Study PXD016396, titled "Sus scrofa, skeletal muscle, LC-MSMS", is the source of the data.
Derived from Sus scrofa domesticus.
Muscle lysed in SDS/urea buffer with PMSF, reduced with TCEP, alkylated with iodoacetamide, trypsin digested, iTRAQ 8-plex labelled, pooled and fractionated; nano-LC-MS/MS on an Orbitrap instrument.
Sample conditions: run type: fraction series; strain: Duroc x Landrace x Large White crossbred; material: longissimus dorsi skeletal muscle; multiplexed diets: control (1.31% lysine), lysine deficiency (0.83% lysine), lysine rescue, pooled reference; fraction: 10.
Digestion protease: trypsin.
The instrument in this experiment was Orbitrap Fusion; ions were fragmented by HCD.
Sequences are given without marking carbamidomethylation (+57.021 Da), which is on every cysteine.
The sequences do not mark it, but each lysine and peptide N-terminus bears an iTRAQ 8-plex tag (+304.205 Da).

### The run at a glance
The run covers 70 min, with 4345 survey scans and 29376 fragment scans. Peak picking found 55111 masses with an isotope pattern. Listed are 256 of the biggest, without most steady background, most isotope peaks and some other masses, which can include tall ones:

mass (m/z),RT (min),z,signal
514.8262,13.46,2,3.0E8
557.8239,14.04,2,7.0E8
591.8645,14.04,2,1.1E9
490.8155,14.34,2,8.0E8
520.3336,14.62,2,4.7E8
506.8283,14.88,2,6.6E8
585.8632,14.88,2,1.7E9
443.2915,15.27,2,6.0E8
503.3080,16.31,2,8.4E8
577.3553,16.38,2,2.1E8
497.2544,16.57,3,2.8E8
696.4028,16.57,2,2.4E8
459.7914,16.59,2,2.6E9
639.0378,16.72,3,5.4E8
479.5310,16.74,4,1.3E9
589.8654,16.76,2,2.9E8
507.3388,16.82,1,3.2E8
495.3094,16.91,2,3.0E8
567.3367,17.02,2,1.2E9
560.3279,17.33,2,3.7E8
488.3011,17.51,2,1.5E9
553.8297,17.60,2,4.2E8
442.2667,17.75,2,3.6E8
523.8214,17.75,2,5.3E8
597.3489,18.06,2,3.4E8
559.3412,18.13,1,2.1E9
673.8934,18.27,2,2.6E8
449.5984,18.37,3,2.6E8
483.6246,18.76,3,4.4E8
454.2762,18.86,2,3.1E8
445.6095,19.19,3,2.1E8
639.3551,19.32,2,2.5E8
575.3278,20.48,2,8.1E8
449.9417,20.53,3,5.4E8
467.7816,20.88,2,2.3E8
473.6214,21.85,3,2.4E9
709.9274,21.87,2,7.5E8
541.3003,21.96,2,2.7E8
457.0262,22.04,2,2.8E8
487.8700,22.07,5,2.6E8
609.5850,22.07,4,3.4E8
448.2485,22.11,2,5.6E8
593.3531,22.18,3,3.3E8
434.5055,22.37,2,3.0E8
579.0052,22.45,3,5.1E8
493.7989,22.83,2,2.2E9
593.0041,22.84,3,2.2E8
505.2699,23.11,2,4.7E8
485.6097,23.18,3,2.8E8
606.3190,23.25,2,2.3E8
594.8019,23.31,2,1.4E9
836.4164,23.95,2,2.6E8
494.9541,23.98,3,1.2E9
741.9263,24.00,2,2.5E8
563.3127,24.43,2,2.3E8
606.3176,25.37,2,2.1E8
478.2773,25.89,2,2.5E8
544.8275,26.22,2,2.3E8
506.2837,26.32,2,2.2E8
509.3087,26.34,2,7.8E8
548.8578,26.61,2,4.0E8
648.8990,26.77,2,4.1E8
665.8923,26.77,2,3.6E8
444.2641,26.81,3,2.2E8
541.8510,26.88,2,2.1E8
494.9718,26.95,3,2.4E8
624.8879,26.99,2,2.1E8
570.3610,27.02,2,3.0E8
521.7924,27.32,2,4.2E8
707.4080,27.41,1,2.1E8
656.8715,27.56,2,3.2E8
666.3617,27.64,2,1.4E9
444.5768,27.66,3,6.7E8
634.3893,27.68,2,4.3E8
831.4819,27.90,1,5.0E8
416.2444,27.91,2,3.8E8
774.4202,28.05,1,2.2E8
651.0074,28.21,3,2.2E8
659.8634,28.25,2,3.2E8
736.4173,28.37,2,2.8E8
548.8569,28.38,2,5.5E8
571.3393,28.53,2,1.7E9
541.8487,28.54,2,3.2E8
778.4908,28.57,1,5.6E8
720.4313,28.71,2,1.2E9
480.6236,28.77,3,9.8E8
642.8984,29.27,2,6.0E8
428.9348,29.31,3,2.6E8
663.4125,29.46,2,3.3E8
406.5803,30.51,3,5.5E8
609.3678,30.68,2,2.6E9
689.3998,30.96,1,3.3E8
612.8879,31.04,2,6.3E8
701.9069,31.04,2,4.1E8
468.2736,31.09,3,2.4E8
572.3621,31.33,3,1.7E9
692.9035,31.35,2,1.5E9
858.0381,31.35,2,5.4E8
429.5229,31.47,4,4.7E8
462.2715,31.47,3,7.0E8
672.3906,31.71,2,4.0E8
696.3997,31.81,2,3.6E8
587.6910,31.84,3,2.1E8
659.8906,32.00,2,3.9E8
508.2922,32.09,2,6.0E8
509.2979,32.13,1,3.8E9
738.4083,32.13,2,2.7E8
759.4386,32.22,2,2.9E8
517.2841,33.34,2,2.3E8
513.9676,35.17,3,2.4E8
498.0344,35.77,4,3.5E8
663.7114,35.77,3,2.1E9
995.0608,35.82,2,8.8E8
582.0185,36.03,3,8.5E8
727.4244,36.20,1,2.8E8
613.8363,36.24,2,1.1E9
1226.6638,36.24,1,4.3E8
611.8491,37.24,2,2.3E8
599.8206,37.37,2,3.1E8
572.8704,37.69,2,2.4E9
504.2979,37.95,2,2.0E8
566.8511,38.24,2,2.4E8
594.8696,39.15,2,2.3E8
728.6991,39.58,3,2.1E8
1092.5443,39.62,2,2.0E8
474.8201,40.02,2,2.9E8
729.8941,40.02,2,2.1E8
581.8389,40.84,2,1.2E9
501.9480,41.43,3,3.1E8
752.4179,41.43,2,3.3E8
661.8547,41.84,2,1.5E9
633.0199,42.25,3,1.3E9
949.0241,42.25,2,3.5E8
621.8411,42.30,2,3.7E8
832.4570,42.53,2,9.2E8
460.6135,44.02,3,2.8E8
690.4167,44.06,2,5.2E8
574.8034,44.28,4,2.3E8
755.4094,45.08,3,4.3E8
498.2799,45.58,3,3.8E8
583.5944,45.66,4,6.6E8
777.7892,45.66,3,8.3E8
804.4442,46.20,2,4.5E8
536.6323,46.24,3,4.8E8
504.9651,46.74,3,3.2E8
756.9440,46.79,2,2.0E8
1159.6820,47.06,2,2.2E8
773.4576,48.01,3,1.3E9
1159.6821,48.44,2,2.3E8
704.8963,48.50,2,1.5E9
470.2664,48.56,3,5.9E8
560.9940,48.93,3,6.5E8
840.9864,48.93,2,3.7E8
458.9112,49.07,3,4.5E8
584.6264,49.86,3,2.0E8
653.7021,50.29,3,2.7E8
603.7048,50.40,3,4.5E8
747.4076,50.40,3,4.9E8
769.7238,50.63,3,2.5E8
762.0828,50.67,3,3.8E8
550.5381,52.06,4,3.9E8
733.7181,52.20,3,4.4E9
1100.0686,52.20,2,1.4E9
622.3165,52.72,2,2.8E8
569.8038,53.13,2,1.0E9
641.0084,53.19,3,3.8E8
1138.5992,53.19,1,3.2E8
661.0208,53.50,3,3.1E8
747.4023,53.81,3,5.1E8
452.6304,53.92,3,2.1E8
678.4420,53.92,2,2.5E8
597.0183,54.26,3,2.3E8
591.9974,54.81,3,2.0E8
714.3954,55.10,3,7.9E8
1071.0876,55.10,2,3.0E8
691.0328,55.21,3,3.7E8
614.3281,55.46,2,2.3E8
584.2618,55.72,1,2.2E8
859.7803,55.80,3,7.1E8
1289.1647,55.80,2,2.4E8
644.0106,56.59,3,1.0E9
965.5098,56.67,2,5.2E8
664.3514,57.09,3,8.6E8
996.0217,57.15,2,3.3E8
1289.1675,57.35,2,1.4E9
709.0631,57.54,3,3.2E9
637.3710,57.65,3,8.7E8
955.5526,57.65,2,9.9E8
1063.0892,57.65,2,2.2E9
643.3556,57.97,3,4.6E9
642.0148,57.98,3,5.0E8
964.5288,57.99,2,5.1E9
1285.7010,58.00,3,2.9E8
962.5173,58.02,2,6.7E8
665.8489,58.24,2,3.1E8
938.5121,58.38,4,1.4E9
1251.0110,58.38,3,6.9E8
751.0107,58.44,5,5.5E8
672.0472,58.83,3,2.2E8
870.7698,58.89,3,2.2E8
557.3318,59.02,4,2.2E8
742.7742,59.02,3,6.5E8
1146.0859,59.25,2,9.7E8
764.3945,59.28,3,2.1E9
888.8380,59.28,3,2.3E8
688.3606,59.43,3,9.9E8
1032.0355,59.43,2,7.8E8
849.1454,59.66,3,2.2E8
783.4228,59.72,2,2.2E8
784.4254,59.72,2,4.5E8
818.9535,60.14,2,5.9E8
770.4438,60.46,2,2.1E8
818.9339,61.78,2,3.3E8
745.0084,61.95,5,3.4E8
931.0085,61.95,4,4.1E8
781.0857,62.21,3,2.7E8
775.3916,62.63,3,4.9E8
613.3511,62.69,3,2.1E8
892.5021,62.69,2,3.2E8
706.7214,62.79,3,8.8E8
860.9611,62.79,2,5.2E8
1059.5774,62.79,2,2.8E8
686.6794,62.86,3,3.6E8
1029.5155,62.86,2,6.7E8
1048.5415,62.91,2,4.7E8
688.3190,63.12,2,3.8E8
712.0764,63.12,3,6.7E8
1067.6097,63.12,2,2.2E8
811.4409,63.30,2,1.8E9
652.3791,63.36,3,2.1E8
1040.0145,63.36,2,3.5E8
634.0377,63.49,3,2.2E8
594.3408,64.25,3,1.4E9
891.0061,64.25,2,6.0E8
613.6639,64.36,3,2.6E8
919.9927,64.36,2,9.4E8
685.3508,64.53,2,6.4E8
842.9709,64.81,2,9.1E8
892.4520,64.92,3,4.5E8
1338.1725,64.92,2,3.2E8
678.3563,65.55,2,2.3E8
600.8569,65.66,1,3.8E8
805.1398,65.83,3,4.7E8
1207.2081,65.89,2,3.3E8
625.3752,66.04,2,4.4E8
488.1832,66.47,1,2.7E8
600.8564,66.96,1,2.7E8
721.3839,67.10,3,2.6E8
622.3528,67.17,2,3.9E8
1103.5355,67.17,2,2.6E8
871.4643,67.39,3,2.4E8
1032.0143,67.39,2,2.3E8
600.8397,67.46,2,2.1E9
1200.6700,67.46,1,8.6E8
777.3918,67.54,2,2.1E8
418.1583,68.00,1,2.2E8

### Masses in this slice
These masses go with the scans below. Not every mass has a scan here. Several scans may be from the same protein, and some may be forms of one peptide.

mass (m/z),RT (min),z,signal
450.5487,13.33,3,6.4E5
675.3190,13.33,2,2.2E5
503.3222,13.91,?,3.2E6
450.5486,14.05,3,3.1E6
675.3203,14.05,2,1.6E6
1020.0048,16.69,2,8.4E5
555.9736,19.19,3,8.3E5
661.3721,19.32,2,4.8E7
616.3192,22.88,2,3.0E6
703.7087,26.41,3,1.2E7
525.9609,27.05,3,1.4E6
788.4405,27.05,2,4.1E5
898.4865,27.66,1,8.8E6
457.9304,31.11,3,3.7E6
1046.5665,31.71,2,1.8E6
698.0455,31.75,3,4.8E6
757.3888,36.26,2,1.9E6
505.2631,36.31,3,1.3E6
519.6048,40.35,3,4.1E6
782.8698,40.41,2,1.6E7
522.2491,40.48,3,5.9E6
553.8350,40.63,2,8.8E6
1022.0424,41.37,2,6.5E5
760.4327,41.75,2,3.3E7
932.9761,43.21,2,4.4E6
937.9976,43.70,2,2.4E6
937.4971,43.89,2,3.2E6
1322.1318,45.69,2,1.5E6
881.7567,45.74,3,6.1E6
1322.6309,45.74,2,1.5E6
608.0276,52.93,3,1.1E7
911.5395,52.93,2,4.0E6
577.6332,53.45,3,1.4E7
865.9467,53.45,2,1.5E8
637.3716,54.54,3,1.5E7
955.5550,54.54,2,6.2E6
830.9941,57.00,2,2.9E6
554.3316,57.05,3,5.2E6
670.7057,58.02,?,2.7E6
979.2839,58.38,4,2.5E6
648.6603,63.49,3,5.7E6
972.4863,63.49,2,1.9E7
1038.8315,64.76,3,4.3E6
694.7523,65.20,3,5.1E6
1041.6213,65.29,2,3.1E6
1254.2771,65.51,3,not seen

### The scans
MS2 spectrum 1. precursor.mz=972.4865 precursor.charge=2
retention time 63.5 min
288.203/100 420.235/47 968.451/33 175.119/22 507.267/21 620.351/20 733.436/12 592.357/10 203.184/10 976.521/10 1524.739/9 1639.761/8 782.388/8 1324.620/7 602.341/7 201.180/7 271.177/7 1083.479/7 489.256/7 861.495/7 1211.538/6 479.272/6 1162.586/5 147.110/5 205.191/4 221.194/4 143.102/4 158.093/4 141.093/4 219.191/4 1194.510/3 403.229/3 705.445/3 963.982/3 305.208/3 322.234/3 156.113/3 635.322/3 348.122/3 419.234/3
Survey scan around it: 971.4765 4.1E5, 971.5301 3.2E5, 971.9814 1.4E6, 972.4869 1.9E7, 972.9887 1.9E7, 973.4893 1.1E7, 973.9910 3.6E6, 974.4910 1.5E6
Fragment assignments:
- 175.119: y1
- 288.203: y2
- 403.229: y3
- 635.322: y5
- 782.388: y6
- 968.451: y8
- 1083.479: y9
- 1211.538: y10
- 1324.620: y11
- 1524.739: y13
- 420.235: b1
- 507.267: b2
- 620.351: b3
- 733.436: b4
- 861.495: b5
- 976.521: b6
- 1162.586: b8
- 158.093: y1-NH3
- 271.177: y2-NH3
- 1194.510: y10-NH3
- 489.256: b2-H2O
- 602.341: b3-H2O
- 1639.761: b12-NH3
- 479.272: a2
- 592.357: a3
- 705.445: a4
- 963.982: p-NH3 2+
- 348.122: TMD internal
Assignment: DSLLQDGEFTMDLR (0.99)
From: Profilin (PFN1, F1RFY1)

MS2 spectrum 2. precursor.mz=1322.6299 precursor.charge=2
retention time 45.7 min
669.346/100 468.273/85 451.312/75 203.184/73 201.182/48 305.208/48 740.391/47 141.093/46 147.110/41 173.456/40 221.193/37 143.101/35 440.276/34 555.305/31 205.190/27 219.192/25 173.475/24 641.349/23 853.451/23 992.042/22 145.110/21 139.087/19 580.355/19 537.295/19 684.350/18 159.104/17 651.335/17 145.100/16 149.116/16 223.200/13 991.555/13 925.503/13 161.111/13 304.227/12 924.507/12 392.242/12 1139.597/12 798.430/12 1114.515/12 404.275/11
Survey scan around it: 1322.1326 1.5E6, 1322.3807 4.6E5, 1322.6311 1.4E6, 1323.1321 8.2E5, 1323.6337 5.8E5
Fragment assignments:
- 451.312: y1
- 580.355: y2
- 740.391: y3
- 924.507: y5
- 1139.597: y7
- 468.273: b1
- 555.305: b2
- 669.346: b3
- 1114.515: b7
- 537.295: b2-H2O
- 651.335: b3-H2O
- 440.276: a1
- 641.349: a3
- 925.503: y5 isotope
Assignment: YSNPSTCFGGESQAICEK picked at isotope +1 (0.99)
From: Alpha-2-macroglobulin (A2M, A0A8D1JCS4)

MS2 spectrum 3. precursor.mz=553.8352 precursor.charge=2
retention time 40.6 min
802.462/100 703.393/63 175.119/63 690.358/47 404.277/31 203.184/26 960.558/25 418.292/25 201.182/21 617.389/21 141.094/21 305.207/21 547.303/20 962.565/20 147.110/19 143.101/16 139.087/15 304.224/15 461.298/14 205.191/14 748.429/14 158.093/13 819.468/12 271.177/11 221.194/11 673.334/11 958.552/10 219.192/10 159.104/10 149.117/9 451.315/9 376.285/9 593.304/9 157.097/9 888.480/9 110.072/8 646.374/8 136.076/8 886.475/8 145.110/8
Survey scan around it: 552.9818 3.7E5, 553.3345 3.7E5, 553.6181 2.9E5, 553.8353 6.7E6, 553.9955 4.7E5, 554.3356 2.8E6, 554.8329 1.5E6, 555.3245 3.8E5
Fragment assignments:
- 175.119: y1
- 547.303: y5
- 646.374: y6
- 703.393: y7
- 404.277: b1
- 461.298: b2
- 617.389: b4
- 748.429: b5
- 819.468: b6
- 158.093: y1-NH3
- 271.177: y2-NH3
- 376.285: a1
Assignment: VGVGMALR (0.99)
From: Cytosolic fatty-acid binding proteins domain-containing protein (A0A8D0WWD7)

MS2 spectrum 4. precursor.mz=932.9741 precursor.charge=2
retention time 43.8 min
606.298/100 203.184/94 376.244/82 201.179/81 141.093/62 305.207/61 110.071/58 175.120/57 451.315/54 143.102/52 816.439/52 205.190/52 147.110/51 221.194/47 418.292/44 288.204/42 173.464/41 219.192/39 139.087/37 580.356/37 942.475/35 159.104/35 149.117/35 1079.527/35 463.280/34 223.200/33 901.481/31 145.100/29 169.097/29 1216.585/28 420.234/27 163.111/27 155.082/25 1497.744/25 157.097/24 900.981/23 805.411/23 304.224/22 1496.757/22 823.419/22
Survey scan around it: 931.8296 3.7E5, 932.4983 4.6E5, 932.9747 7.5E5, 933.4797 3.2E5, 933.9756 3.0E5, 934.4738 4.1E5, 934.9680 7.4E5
Fragment assignments:
- 451.315: y1
- 580.356: y2
- 1216.585: y8
- 376.244: b1
- 463.280: b2
- 823.419: b5
- 805.411: b5-H2O
- 900.981: p-CH4SO 2+
- 901.481: p-CH4SO 2+ isotope
Assignment: ASWSSLSM[Oxidation]DEK (0.99)
From: Cytochrome c oxidase subunit 4 isoform 1, mitochondrial (COX4I1, Q95283)

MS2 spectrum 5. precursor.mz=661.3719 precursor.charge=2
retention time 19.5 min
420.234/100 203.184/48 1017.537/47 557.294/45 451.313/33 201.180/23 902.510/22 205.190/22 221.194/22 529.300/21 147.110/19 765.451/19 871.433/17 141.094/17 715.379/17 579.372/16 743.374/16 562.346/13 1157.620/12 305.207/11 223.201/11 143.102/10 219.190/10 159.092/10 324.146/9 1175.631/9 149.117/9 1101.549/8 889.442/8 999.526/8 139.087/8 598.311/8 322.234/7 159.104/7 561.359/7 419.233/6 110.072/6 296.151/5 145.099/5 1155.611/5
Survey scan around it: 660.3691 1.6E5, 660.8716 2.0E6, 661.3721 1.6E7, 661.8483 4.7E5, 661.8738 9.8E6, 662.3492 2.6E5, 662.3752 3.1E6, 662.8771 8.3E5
Fragment assignments: none made
Assignment: unknown

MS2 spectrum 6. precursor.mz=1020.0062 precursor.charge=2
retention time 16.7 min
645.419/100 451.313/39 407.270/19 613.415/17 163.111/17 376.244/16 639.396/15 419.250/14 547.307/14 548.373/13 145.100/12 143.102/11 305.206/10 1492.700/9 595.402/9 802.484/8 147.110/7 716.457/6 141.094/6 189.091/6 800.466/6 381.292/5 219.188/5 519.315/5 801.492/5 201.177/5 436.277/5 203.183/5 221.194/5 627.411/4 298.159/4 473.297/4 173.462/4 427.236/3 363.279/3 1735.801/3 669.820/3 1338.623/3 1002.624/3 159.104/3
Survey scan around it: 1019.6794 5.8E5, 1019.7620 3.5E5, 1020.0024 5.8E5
Fragment assignments: none made
Assignment: no confident match

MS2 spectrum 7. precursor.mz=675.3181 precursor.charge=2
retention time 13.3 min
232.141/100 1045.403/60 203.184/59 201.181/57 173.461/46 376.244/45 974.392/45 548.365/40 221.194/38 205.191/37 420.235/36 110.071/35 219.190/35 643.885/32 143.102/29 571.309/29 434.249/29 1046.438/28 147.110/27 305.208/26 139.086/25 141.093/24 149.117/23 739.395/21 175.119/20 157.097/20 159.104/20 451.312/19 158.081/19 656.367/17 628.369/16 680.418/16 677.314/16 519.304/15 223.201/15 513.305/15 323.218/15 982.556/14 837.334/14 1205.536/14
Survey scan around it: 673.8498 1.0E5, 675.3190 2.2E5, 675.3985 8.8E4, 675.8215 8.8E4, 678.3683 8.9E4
Fragment assignments:
- 175.119: y1
- 232.141: y2
- 837.334: y7
- 974.392: y8
- 376.244: b1
- 513.305: b2
- 110.071: immonium H
Assignment: AHCICGN[Deamidated]GR (0.95)
From: Alpha-2-macroglobulin (A2M, A0A8D1JCS4)

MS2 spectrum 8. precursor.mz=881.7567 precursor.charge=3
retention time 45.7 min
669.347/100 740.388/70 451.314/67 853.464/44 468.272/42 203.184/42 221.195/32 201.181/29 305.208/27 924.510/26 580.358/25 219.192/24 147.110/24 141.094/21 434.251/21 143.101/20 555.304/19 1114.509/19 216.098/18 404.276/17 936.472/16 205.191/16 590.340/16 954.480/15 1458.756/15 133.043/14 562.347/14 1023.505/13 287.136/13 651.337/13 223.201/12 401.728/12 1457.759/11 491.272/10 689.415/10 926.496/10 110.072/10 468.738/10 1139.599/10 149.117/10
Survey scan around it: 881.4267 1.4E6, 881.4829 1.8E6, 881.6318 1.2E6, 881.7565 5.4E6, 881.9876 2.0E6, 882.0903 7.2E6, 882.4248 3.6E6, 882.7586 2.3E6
Fragment assignments:
- 451.314: y1
- 580.358: y2
- 740.388: y3
- 853.464: y4
- 924.510: y5
- 1139.599: y7
- 468.272: b1
- 555.304: b2
- 669.347: b3
- 954.480: b6
- 1114.509: b7
- 562.347: y2-H2O
- 651.337: b3-H2O
- 936.472: b6-H2O
- 216.098: SQ internal
- 287.136: SQA internal
- 133.043: immonium C(cam)
Assignment: YSNPSTCFGGESQAICEK (0.99)
From: Alpha-2-macroglobulin (A2M, A0A8D1JCS4)

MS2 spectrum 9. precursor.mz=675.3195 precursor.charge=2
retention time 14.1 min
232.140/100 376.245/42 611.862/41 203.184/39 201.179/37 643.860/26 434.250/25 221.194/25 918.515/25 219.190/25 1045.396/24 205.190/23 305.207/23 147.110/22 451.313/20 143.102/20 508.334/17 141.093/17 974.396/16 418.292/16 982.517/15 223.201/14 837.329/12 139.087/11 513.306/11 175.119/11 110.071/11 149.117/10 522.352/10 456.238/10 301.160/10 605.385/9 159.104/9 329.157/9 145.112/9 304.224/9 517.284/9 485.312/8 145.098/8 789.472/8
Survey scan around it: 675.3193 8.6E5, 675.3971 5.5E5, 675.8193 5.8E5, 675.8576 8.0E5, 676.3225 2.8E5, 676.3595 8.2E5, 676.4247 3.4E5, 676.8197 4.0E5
Same precursor as scan 7. Shared peaks include that scan's b1, b2, y1, y2, y7 and y8.
Fragment assignments:
- 175.119: y1
- 232.140: y2
- 837.329: y7
- 974.396: y8
- 376.245: b1
- 513.306: b2
- 329.157: y3-H2O
- 485.312: a2
- 110.071: immonium H
Assignment: AHCICGN[Deamidated]GR (0.90)
From: Alpha-2-macroglobulin (A2M, A0A8D1JCS4)

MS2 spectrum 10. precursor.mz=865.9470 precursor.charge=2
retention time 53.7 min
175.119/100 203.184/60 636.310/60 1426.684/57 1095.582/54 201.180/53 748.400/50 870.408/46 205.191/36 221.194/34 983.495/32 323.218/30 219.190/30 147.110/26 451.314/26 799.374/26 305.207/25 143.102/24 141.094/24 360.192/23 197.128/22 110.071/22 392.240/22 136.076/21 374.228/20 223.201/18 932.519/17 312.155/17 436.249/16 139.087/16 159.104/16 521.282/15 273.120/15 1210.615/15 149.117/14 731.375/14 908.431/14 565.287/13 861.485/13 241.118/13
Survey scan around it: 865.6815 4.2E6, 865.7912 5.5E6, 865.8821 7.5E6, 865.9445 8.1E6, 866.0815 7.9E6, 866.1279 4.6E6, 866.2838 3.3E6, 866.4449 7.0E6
Fragment assignments:
- 175.119: y1
- 748.400: y6
- 861.485: y7
- 932.519: y8
- 1095.582: y9
- 1210.615: y10
- 392.240: b1
- 521.282: b2
- 636.310: b3
- 799.374: b4
- 870.408: b5
- 983.495: b6
- 273.120: y2-NH3
- 731.375: y6-NH3
- 197.128: PV internal
- 360.192: PVY internal
- 136.076: immonium Y
Assignment: SEDYALPVYVDR (0.99)
From: Cytochrome c oxidase subunit 4 isoform 1, mitochondrial (COX4I1, Q95283)

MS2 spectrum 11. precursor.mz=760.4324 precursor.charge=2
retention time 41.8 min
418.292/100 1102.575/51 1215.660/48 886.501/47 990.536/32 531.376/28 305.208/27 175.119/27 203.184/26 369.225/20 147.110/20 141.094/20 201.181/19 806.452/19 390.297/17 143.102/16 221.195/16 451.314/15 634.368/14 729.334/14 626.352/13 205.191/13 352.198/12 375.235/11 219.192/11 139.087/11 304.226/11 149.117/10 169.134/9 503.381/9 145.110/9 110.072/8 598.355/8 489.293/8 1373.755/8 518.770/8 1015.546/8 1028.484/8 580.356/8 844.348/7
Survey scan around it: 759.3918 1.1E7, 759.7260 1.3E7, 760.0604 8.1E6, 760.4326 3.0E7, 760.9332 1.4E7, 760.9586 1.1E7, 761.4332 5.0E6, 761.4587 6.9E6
Fragment assignments:
- 175.119: y1
- 375.235: y3
- 886.501: y8
- 1015.546: y9
- 1102.575: y10
- 418.292: b1
- 634.368: b3
Assignment: ISEPLATETVR (0.99)
From: Alpha-2-macroglobulin (A2M, A0A8D1JCS4)

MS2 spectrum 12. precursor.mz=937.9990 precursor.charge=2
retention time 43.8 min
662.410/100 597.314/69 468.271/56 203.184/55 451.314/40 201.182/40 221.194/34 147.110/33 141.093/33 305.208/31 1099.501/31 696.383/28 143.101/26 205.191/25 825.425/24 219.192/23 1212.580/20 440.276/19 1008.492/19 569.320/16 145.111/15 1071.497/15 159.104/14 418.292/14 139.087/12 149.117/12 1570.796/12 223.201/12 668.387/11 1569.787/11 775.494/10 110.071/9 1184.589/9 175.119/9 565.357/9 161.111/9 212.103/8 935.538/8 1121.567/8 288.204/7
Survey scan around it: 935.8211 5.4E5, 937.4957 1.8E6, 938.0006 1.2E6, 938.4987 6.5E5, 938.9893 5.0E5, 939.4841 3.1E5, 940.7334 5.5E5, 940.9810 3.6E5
Fragment assignments:
- 451.314: y1
- 565.357: y2
- 662.410: y3
- 775.494: y4
- 468.271: b1
- 597.314: b2
- 696.383: b3
- 825.425: b4
- 1099.501: b6
- 1212.580: b7
- 440.276: a1
- 569.320: a2
- 668.387: a3
- 1071.497: a6
- 1184.589: a7
- 212.103: PN internal
Assignment: YEVENCLPNK picked at isotope +1 (0.99)
From: Alpha-2-macroglobulin (A2M, A0A8D1JCS4)

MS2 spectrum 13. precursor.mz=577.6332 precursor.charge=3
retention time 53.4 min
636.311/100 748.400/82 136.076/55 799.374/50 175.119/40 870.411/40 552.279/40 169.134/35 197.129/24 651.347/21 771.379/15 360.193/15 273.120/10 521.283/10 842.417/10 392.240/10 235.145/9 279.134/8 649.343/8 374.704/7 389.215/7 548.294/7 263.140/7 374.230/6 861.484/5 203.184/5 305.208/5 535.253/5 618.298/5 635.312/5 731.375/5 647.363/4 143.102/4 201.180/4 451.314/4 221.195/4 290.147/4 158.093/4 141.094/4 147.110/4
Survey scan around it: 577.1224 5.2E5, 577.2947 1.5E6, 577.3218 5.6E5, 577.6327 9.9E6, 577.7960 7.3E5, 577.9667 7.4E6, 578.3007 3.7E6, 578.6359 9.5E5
Same neutral mass as scan 10, at another charge and at about the same time. Shared peaks include that scan's b2, b3, b4, b5, y1, y6 and y7.
Fragment assignments:
- 175.119: y1
- 290.147: y2
- 389.215: y3
- 552.279: y4
- 651.347: y5
- 748.400: y6
- 374.704: y6 2+
- 861.484: y7
- 548.294: y9 2+
- 521.283: b2
- 636.311: b3
- 799.374: b4
- 870.411: b5
- 158.093: y1-NH3
- 273.120: y2-NH3
- 535.253: y4-NH3
- 731.375: y6-NH3
- 618.298: b3-H2O
- 771.379: a4
- 842.417: a5
- 169.134: PV-CO internal
- 197.129: PV internal
- 235.145: VY-CO internal
- 263.140: VY internal
- 360.193: PVY internal
- 136.076: immonium Y
Assignment: SEDYALPVYVDR (0.99)
From: Cytochrome c oxidase subunit 4 isoform 1, mitochondrial (COX4I1, Q95283)

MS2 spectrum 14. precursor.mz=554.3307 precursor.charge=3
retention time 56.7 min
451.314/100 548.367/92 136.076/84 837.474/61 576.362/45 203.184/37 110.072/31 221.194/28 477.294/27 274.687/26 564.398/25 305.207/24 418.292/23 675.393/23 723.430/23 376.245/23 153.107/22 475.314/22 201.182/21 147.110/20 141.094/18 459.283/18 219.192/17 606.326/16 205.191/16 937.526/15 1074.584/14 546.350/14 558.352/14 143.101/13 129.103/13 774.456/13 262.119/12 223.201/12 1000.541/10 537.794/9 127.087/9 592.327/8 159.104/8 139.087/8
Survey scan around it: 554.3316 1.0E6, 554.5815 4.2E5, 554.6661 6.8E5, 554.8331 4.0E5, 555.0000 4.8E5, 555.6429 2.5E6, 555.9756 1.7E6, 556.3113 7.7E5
Fragment assignments:
- 451.314: y1
- 548.367: y2
- 274.687: y2 2+
- 376.245: b1
- 477.294: b2
- 576.362: b3
- 723.430: b4
- 837.474: b5
- 1000.541: b6
- 459.283: b2-H2O
- 558.352: b3-H2O
- 262.119: FN internal
- 136.076: immonium Y
Assignment: ATVFNYLPK (0.99)
From: Alpha-2-macroglobulin (A2M, A0A8D1JCS4)

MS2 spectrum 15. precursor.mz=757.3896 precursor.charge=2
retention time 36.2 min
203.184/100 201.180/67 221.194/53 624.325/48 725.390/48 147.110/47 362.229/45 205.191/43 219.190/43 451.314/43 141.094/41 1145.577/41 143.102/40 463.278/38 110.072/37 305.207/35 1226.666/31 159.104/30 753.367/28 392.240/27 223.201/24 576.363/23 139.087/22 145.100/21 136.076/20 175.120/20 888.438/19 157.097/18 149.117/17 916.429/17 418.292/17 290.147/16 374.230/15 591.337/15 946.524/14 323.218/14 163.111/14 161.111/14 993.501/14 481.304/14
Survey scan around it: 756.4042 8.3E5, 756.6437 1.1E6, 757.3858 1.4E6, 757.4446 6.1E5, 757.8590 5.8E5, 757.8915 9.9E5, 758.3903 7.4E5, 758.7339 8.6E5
Fragment assignments:
- 451.314: y1
- 362.229: b1
- 624.325: b3
- 753.367: b4
- 916.429: b5
- 481.304: a2
- 888.438: a5
- 725.390: p-CH4SO 2+
- 136.076: immonium Y
Assignment: GFDEYM[Oxidation]K (0.98)
From: Cytosolic fatty-acid binding proteins domain-containing protein (A0A8D0WWD7)

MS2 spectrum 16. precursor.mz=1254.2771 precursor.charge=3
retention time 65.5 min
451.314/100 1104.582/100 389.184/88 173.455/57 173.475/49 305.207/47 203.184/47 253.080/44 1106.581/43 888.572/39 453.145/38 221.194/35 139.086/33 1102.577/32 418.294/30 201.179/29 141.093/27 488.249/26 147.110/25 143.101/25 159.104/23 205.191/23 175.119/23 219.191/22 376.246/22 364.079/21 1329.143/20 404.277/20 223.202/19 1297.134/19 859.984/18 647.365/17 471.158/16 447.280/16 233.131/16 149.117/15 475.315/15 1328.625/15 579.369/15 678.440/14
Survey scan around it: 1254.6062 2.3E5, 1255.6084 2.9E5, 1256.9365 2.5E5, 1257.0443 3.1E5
Fragment assignments: none made
Assignment: unknown

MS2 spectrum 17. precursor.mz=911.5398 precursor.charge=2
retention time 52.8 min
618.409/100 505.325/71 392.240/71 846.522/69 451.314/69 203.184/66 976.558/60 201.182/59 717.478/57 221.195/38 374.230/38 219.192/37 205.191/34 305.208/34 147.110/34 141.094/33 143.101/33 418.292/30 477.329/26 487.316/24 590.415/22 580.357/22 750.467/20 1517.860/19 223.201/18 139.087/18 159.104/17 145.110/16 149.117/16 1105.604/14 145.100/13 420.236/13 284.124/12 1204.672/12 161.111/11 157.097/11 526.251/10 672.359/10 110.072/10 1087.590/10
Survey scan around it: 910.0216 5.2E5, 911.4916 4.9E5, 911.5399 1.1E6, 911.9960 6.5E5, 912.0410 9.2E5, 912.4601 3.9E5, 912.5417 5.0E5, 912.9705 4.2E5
Fragment assignments:
- 451.314: y1
- 580.357: y2
- 750.467: y4
- 976.558: y6
- 1105.604: y7
- 1204.672: y8
- 392.240: b1
- 505.325: b2
- 618.409: b3
- 717.478: b4
- 846.522: b5
- 1087.590: y7-H2O
- 487.316: b2-H2O
- 477.329: a2
- 590.415: a3
- 284.124: PEG internal
- 526.251: PEGLE internal
Assignment: SLLVEPEGLEK (0.99)
From: Alpha-2-macroglobulin (A2M, A0A8D1JCS4)

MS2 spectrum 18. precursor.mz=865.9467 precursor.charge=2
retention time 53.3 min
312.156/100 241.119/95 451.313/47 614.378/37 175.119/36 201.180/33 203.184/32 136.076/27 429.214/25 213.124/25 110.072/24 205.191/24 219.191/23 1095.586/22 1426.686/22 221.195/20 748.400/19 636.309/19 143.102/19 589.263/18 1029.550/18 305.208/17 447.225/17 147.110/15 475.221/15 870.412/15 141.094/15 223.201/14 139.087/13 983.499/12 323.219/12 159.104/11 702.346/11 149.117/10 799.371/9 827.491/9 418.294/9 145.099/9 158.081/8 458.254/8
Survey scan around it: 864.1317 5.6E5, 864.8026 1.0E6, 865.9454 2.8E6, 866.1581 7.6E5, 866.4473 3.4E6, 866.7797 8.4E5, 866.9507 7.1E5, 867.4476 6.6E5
Same precursor as scan 10 and at about the same time. The peaks in common include that scan's b3, b4, b5, b6, y1, y6 and y9.
Fragment assignments:
- 175.119: y1
- 748.400: y6
- 1095.586: y9
- 636.309: b3
- 799.371: b4
- 870.412: b5
- 983.499: b6
- 458.254: y8-NH3 2+
- 136.076: immonium Y
Assignment: SEDYALPVYVDR (0.90)
From: Cytochrome c oxidase subunit 4 isoform 1, mitochondrial (COX4I1, Q95283)

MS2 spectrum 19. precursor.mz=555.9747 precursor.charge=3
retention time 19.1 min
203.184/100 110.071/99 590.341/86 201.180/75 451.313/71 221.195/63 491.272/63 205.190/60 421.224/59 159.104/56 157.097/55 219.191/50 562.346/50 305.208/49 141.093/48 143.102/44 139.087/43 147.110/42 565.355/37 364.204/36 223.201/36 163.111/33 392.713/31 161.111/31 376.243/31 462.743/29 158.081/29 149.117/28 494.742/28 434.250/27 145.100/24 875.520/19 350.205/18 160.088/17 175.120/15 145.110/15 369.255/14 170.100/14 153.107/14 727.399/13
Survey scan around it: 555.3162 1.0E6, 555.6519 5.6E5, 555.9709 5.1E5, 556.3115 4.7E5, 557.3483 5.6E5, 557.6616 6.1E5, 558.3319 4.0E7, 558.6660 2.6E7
Fragment assignments:
- 451.313: y1
- 565.355: y2
- 434.250: b1
- 491.272: b2
- 590.341: b3
- 727.399: b4
- 364.204: b4 2+
- 392.713: b5 2+
- 421.224: b6 2+
- 494.742: b7 2+
- 875.520: y6-CH4SO
- 562.346: a3
- 110.071: immonium H
- 305.208: tag ion
Assignment: EGVHGGM[Oxidation]INK (0.99)
From: Profilin (PFN1, F1RFY1)

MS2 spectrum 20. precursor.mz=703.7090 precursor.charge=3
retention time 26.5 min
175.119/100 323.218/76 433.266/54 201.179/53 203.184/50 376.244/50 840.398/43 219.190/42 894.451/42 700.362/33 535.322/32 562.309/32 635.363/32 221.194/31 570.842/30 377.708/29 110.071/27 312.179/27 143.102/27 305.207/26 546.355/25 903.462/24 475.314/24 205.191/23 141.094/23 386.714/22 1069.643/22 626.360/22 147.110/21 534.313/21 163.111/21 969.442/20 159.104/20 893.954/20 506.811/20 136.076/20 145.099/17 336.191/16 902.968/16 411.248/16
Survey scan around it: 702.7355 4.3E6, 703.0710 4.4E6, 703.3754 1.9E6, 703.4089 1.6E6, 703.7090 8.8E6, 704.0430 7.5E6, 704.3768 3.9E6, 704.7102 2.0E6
Fragment assignments: none made
Assignment: no peptide assigned

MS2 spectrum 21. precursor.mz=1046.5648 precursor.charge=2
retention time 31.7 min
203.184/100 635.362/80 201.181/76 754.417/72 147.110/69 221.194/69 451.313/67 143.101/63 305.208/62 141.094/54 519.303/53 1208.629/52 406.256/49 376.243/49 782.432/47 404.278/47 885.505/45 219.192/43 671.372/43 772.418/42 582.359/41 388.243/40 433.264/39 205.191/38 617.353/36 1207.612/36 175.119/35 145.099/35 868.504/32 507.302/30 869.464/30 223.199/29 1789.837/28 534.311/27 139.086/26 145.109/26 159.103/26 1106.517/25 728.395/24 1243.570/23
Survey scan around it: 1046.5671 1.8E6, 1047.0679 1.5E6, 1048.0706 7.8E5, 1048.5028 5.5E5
Fragment assignments:
- 451.313: y1
- 582.359: y2
- 754.417: y4
- 1207.612: y8
- 376.243: b1
- 433.264: b2
- 534.311: b3
- 671.372: b4
- 772.418: b5
- 885.505: b6
- 305.208: tag ion
Assignment: AGTHTLPVEQGDMK (0.99)
From: Alpha-2-macroglobulin (A2M, A0A8D1JCS4)

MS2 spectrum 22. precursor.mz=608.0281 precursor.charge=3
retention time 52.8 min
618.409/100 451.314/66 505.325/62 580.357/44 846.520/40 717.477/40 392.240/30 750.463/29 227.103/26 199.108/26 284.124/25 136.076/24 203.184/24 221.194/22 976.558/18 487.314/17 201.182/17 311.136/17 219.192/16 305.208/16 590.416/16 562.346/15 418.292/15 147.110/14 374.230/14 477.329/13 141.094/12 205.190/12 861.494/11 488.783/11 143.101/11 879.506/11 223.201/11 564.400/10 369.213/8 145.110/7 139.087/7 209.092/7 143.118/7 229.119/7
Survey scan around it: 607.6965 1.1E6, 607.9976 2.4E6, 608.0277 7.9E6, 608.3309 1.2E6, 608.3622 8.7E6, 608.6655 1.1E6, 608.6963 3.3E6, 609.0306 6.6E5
The same neutral mass as scan 17, in a different charge state and at about the same time. The peaks in common include that scan's b2, b3, b4, b5, y1, y2, y4 and y6.
Fragment assignments:
- 451.314: y1
- 580.357: y2
- 750.463: y4
- 879.506: y5
- 976.558: y6
- 488.783: y6 2+
- 392.240: b1
- 505.325: b2
- 618.409: b3
- 717.477: b4
- 846.520: b5
- 562.346: y2-H2O
- 861.494: y5-H2O
- 487.314: b2-H2O
- 477.329: a2
- 590.416: a3
- 199.108: EP-CO internal
- 209.092: EP-H2O internal
- 227.103: EP internal
- 229.119: VE internal
- 284.124: PEG internal
Assignment: SLLVEPEGLEK (0.99)
From: Alpha-2-macroglobulin (A2M, A0A8D1JCS4)

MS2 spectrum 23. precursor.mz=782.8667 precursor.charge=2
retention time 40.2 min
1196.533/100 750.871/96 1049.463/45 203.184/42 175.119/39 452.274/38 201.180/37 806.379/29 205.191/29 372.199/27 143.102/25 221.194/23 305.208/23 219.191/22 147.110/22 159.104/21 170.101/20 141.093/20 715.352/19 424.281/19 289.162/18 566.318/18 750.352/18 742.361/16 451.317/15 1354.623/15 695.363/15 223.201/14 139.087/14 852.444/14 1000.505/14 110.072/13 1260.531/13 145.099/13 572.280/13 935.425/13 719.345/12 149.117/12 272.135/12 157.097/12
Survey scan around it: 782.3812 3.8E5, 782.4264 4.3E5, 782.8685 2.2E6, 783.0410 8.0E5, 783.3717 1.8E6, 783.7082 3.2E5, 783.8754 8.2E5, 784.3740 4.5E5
Fragment assignments:
- 175.119: y1
- 289.162: y2
- 452.274: b1
- 566.318: b2
- 695.363: b3
- 1000.505: b6
- 272.135: y2-NH3
- 372.199: y3-CH4SO
- 572.280: y5-CH4SO
- 719.345: y6-CH4SO
- 806.379: y7-CH4SO
- 935.425: y8-CH4SO
- 1049.463: y9-CH4SO
- 424.281: a1
- 750.871: p-CH4SO 2+
Assignment: FNESFAEM[Oxidation]NR (0.99)
From: Cytochrome c oxidase subunit 4 isoform 1, mitochondrial (COX4I1, Q95283)

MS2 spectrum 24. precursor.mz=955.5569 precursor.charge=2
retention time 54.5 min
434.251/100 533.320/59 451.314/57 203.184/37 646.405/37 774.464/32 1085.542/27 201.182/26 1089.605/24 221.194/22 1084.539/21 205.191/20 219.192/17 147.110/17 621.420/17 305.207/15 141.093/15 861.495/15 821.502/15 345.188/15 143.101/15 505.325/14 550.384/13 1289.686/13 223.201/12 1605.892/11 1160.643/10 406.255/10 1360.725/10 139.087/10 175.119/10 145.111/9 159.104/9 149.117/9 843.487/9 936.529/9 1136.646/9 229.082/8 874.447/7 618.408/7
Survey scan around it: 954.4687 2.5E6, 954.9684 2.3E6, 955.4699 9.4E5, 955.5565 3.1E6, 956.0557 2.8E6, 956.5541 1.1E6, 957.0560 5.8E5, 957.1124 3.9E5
Fragment assignments:
- 451.314: y1
- 550.384: y2
- 621.420: y3
- 821.502: y5
- 936.529: y6
- 1136.646: y8
- 434.251: b1
- 533.320: b2
- 646.405: b3
- 774.464: b4
- 861.495: b5
- 1089.605: b7
- 1160.643: b8
- 1289.686: b9
- 1360.725: b10
- 843.487: b5-H2O
- 406.255: a1
- 505.325: a2
- 618.408: a3
Assignment: EVLQSLDAEAVK (0.99)
From: Alpha-2-macroglobulin (A2M, A0A8D1JCS4)

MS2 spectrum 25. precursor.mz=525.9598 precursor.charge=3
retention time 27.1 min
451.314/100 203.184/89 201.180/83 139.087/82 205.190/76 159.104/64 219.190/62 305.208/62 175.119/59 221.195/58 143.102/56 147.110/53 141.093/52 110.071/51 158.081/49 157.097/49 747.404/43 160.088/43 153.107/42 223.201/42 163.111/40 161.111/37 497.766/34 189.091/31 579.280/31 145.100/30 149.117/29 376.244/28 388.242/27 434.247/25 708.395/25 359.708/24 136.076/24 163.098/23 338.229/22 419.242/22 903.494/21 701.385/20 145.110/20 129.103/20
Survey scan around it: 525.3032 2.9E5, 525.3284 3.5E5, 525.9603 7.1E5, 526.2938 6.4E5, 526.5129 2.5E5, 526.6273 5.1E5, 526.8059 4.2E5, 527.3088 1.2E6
Fragment assignments:
- 451.314: y1
- 359.708: b3 2+
- 497.766: b5 2+
- 701.385: b3-NH3
Assignment: RQEFEMK (0.90)
From: Alpha-2-macroglobulin (A2M, A0A8D1JCS4)

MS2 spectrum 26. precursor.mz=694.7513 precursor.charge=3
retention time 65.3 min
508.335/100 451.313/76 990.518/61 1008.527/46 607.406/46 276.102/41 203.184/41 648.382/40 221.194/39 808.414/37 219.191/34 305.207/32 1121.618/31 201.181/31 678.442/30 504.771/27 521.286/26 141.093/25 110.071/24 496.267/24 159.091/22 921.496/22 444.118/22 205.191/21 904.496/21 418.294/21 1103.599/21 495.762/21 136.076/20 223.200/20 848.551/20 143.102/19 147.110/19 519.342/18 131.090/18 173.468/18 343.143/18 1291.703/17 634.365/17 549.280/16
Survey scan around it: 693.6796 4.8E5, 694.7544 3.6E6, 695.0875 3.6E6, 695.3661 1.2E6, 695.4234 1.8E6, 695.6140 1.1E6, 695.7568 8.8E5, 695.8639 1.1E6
Fragment assignments:
- 451.313: y1
- 508.335: y2
- 607.406: y3
- 678.442: y4
- 848.551: y6
- 519.342: b2
- 648.382: b3
- 808.414: b4
- 921.496: b5
- 1008.527: b6
- 1121.618: b7
- 1291.703: b9
- 990.518: b6-H2O
- 1103.599: b7-H2O
Assignment: TIECISLIGLAVGK (0.99)
From: Importin 5 (IPO5, A0A5G2RIC0)

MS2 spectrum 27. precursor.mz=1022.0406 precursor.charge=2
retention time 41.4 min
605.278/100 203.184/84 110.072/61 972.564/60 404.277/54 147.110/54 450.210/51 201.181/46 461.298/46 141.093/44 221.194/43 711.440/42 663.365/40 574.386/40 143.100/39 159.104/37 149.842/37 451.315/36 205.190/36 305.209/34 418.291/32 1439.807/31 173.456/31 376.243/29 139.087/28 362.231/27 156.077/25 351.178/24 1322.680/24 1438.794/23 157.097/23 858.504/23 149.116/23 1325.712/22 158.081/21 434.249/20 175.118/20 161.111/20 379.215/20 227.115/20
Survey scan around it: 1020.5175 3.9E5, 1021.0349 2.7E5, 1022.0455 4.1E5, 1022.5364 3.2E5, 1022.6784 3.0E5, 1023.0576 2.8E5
Fragment assignments:
- 156.077: y1
- 227.115: y2
- 605.278: y6
- 404.277: b1
- 461.298: b2
- 574.386: b3
- 711.440: b4
- 858.504: b5
- 972.564: b6
- 1325.712: b10
- 663.365: b10 2+
- 1438.794: b11
- 450.210: PGSHA internal
- 110.072: immonium H
- 305.209: tag ion
- 1439.807: b11 isotope
Assignment: VGLHFNPAQGLPGSHAH (0.99)
From: Alpha-2-macroglobulin (A2M, A0A8D1JCS4)

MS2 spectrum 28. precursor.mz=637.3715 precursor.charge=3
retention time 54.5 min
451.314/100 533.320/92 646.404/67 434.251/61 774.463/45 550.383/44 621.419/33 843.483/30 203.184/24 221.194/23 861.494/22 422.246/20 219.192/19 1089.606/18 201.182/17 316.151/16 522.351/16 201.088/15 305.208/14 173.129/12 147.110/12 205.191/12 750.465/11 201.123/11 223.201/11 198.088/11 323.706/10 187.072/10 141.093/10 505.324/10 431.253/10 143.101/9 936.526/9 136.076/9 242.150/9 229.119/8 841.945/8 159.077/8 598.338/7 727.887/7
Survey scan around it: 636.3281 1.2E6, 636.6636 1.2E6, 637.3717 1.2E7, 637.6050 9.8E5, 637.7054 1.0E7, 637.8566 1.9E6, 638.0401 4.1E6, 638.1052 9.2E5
The same neutral mass as scan 24, in a different charge state and at about the same time. The peaks in common include scan 24's b3, b4, b5, b7, y1, y2, y3 and y6.
Fragment assignments:
- 451.314: y1
- 550.383: y2
- 621.419: y3
- 750.465: y4
- 936.526: y6
- 434.251: b1
- 533.320: b2
- 646.404: b3
- 774.463: b4
- 861.494: b5
- 1089.606: b7
- 843.483: b5-H2O
- 505.324: a2
- 159.077: DA-CO internal
- 173.129: SL-CO internal
- 187.072: DA internal
- 201.088: AE internal
- 201.123: SL internal
- 229.119: LD internal
- 242.150: LQ internal
- 316.151: SLD internal
Assignment: EVLQSLDAEAVK (0.99)
From: Alpha-2-macroglobulin (A2M, A0A8D1JCS4)

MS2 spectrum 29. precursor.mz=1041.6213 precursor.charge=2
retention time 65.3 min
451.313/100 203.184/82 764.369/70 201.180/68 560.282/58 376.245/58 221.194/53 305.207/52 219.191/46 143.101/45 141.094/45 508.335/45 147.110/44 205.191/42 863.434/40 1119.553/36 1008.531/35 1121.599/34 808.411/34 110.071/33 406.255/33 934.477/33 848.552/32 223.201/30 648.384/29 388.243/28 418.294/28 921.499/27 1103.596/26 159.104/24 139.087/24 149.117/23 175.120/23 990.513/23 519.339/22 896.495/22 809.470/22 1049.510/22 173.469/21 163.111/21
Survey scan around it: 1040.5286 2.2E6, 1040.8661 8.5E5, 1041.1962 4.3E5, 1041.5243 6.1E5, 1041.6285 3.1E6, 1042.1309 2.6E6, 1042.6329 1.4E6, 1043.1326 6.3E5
Same neutral mass as scan 26, in a different charge state and at about the same time. The peaks in common include that scan's b3, b4, b5, b6, b7, y1, y2 and y6.
Fragment assignments:
- 451.313: y1
- 508.335: y2
- 848.552: y6
- 406.255: b1
- 519.339: b2
- 648.384: b3
- 808.411: b4
- 921.499: b5
- 1008.531: b6
- 1121.599: b7
- 990.513: b6-H2O
- 1103.596: b7-H2O
- 305.207: tag ion
Assignment: TIECISLIGLAVGK (0.99)
From: Importin 5 (IPO5, A0A5G2RIC0)
Further peaks fit a co-eluting peptide: AEGSDVANAVLDGADCIM[Oxidation]LSGETAK (3+, m/z 1040.19): b5 764.369, b6 863.434, y6 896.495, b9 1119.553

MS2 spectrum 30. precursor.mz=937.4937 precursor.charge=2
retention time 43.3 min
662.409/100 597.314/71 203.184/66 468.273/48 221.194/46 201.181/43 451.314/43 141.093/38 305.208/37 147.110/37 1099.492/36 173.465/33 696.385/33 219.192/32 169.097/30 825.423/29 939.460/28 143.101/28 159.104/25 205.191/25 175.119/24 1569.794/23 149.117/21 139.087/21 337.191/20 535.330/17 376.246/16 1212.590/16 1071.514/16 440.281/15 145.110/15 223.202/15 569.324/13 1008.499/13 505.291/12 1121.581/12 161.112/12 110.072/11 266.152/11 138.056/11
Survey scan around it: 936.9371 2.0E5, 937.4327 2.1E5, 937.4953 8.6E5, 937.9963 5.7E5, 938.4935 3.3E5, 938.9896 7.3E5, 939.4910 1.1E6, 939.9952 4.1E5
Fragment assignments:
- 451.314: y1
- 662.409: y3
- 468.273: b1
- 597.314: b2
- 696.385: b3
- 825.423: b4
- 939.460: b5
- 1099.492: b6
- 440.281: a1
- 569.324: a2
- 305.208: tag ion
Assignment: YEVENCLPNK (0.99)
From: Alpha-2-macroglobulin (A2M, A0A8D1JCS4)

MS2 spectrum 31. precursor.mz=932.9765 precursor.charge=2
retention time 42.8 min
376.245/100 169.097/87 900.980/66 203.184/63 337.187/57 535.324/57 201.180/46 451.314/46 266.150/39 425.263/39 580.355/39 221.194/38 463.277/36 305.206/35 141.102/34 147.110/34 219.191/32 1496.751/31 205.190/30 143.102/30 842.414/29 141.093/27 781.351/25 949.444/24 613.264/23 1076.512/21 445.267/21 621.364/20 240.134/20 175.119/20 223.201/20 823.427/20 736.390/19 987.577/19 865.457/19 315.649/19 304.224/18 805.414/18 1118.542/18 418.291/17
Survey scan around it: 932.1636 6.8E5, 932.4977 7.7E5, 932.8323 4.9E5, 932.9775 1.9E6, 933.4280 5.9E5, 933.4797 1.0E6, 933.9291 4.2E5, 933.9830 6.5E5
Same precursor as scan 4. Recurring here: that scan's b1, b2, b5, y1 and y2.
Fragment assignments:
- 451.314: y1
- 580.355: y2
- 842.414: y4
- 376.245: b1
- 463.277: b2
- 736.390: b4
- 823.427: b5
- 445.267: b2-H2O
- 805.414: b5-H2O
- 621.364: a3
- 900.980: p-CH4SO 2+
Assignment: ASWSSLSM[Oxidation]DEK (0.99)
From: Cytochrome c oxidase subunit 4 isoform 1, mitochondrial (COX4I1, Q95283)

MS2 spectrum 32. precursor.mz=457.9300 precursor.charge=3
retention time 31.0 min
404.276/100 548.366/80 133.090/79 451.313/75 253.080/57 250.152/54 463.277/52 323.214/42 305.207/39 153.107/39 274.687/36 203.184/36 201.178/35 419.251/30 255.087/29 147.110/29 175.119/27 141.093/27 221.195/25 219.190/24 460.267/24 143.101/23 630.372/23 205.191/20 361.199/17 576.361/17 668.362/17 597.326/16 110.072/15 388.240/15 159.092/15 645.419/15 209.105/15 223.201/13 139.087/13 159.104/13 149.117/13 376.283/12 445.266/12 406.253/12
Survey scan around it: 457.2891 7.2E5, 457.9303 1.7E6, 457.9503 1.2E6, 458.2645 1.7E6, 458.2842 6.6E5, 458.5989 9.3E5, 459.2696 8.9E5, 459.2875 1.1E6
Fragment assignments:
- 175.119: y1
- 361.199: y2
- 460.267: y3
- 597.326: y4
- 668.362: y5
- 406.253: b1
- 463.277: b2
- 576.361: b3
- 445.266: b2-H2O
- 548.366: a3
- 110.072: immonium H
- 159.092: immonium W
Assignment: TGLQAHVWR (0.99)
From: Synaptopodin 2-like protein (A0A480SCG7)

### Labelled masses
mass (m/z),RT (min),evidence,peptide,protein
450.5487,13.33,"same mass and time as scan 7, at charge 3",AHCICGN[Deamidated]GR,A2M
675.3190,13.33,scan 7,AHCICGN[Deamidated]GR,A2M
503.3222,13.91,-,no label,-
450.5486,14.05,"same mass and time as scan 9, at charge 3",AHCICGN[Deamidated]GR,A2M
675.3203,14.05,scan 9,AHCICGN[Deamidated]GR,A2M
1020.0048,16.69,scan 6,no label,-
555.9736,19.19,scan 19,EGVHGGM[Oxidation]INK,PFN1
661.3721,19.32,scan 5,no label,-
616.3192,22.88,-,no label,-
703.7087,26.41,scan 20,no label,-
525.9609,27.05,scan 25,RQEFEMK,A2M
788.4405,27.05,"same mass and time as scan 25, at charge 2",RQEFEMK,A2M
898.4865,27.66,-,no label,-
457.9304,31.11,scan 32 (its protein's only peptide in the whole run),TGLQAHVWR,Synaptopodin 2-like protein (A0A480SCG7) (rests on one peptide)
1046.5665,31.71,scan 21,AGTHTLPVEQGDMK,A2M
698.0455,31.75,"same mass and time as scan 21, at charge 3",AGTHTLPVEQGDMK,A2M
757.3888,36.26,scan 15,GFDEYM[Oxidation]K,Cytosolic fatty-acid binding proteins domain-containing protein (A0A8D0WWD7)
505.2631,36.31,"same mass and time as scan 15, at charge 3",GFDEYM[Oxidation]K,Cytosolic fatty-acid binding proteins domain-containing protein (A0A8D0WWD7)
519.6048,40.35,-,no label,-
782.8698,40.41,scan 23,FNESFAEM[Oxidation]NR,COX4I1
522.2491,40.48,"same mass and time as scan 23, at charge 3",FNESFAEM[Oxidation]NR,COX4I1
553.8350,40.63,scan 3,VGVGMALR,Cytosolic fatty-acid binding proteins domain-containing protein (A0A8D0WWD7)
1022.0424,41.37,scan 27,VGLHFNPAQGLPGSHAH,A2M
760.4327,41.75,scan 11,ISEPLATETVR,A2M
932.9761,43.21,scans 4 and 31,ASWSSLSM[Oxidation]DEK,COX4I1
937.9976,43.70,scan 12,YEVENCLPNK picked at isotope +1,A2M
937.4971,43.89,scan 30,YEVENCLPNK,A2M
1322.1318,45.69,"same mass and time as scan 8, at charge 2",YSNPSTCFGGESQAICEK,A2M
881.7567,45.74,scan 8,YSNPSTCFGGESQAICEK,A2M
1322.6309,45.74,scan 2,YSNPSTCFGGESQAICEK picked at isotope +1,A2M
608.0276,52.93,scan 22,SLLVEPEGLEK,A2M
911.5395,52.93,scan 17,SLLVEPEGLEK,A2M
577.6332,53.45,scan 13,SEDYALPVYVDR,COX4I1
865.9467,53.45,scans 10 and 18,SEDYALPVYVDR,COX4I1
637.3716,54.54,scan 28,EVLQSLDAEAVK,A2M
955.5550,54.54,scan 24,EVLQSLDAEAVK,A2M
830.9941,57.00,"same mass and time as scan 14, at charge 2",ATVFNYLPK,A2M
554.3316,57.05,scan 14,ATVFNYLPK,A2M
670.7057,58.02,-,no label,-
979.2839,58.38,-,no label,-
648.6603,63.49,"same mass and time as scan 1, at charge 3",DSLLQDGEFTMDLR,PFN1
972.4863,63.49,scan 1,DSLLQDGEFTMDLR,PFN1
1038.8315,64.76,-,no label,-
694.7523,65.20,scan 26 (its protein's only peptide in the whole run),TIECISLIGLAVGK,IPO5 (rests on one peptide)
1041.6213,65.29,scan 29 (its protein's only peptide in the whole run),TIECISLIGLAVGK,IPO5 (rests on one peptide)
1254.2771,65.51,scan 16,no label,-

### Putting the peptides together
- Scans 1 and 19: 2 peptides of Profilin (PFN1, F1RFY1). These scans cover residues 159-172 and 200-209 of its 223 residues.
- Scans 2, 7, 8, 9, 11, 12, 14, 17, 21, 22, 24, 25, 27, 28 and 30: 10 peptides of Alpha-2-macroglobulin (A2M, A0A8D1JCS4). These scans cover residues 320-337, 361-367, 556-569, 606-632, 775-785, 865-873, 898-906, 955-965 and 1218-1229 of its 1526 residues.
- Scans 3 and 15: 2 peptides of Cytosolic fatty-acid binding proteins domain-containing protein (A0A8D0WWD7). These scans cover residues 117-123 and 125-132 of its 235 residues.
- Scans 4, 10, 13, 18, 23 and 31: 3 peptides of Cytochrome c oxidase subunit 4 isoform 1, mitochondrial (COX4I1, Q95283). These scans cover residues 30-41, 68-78 and 86-95 of its 97 residues.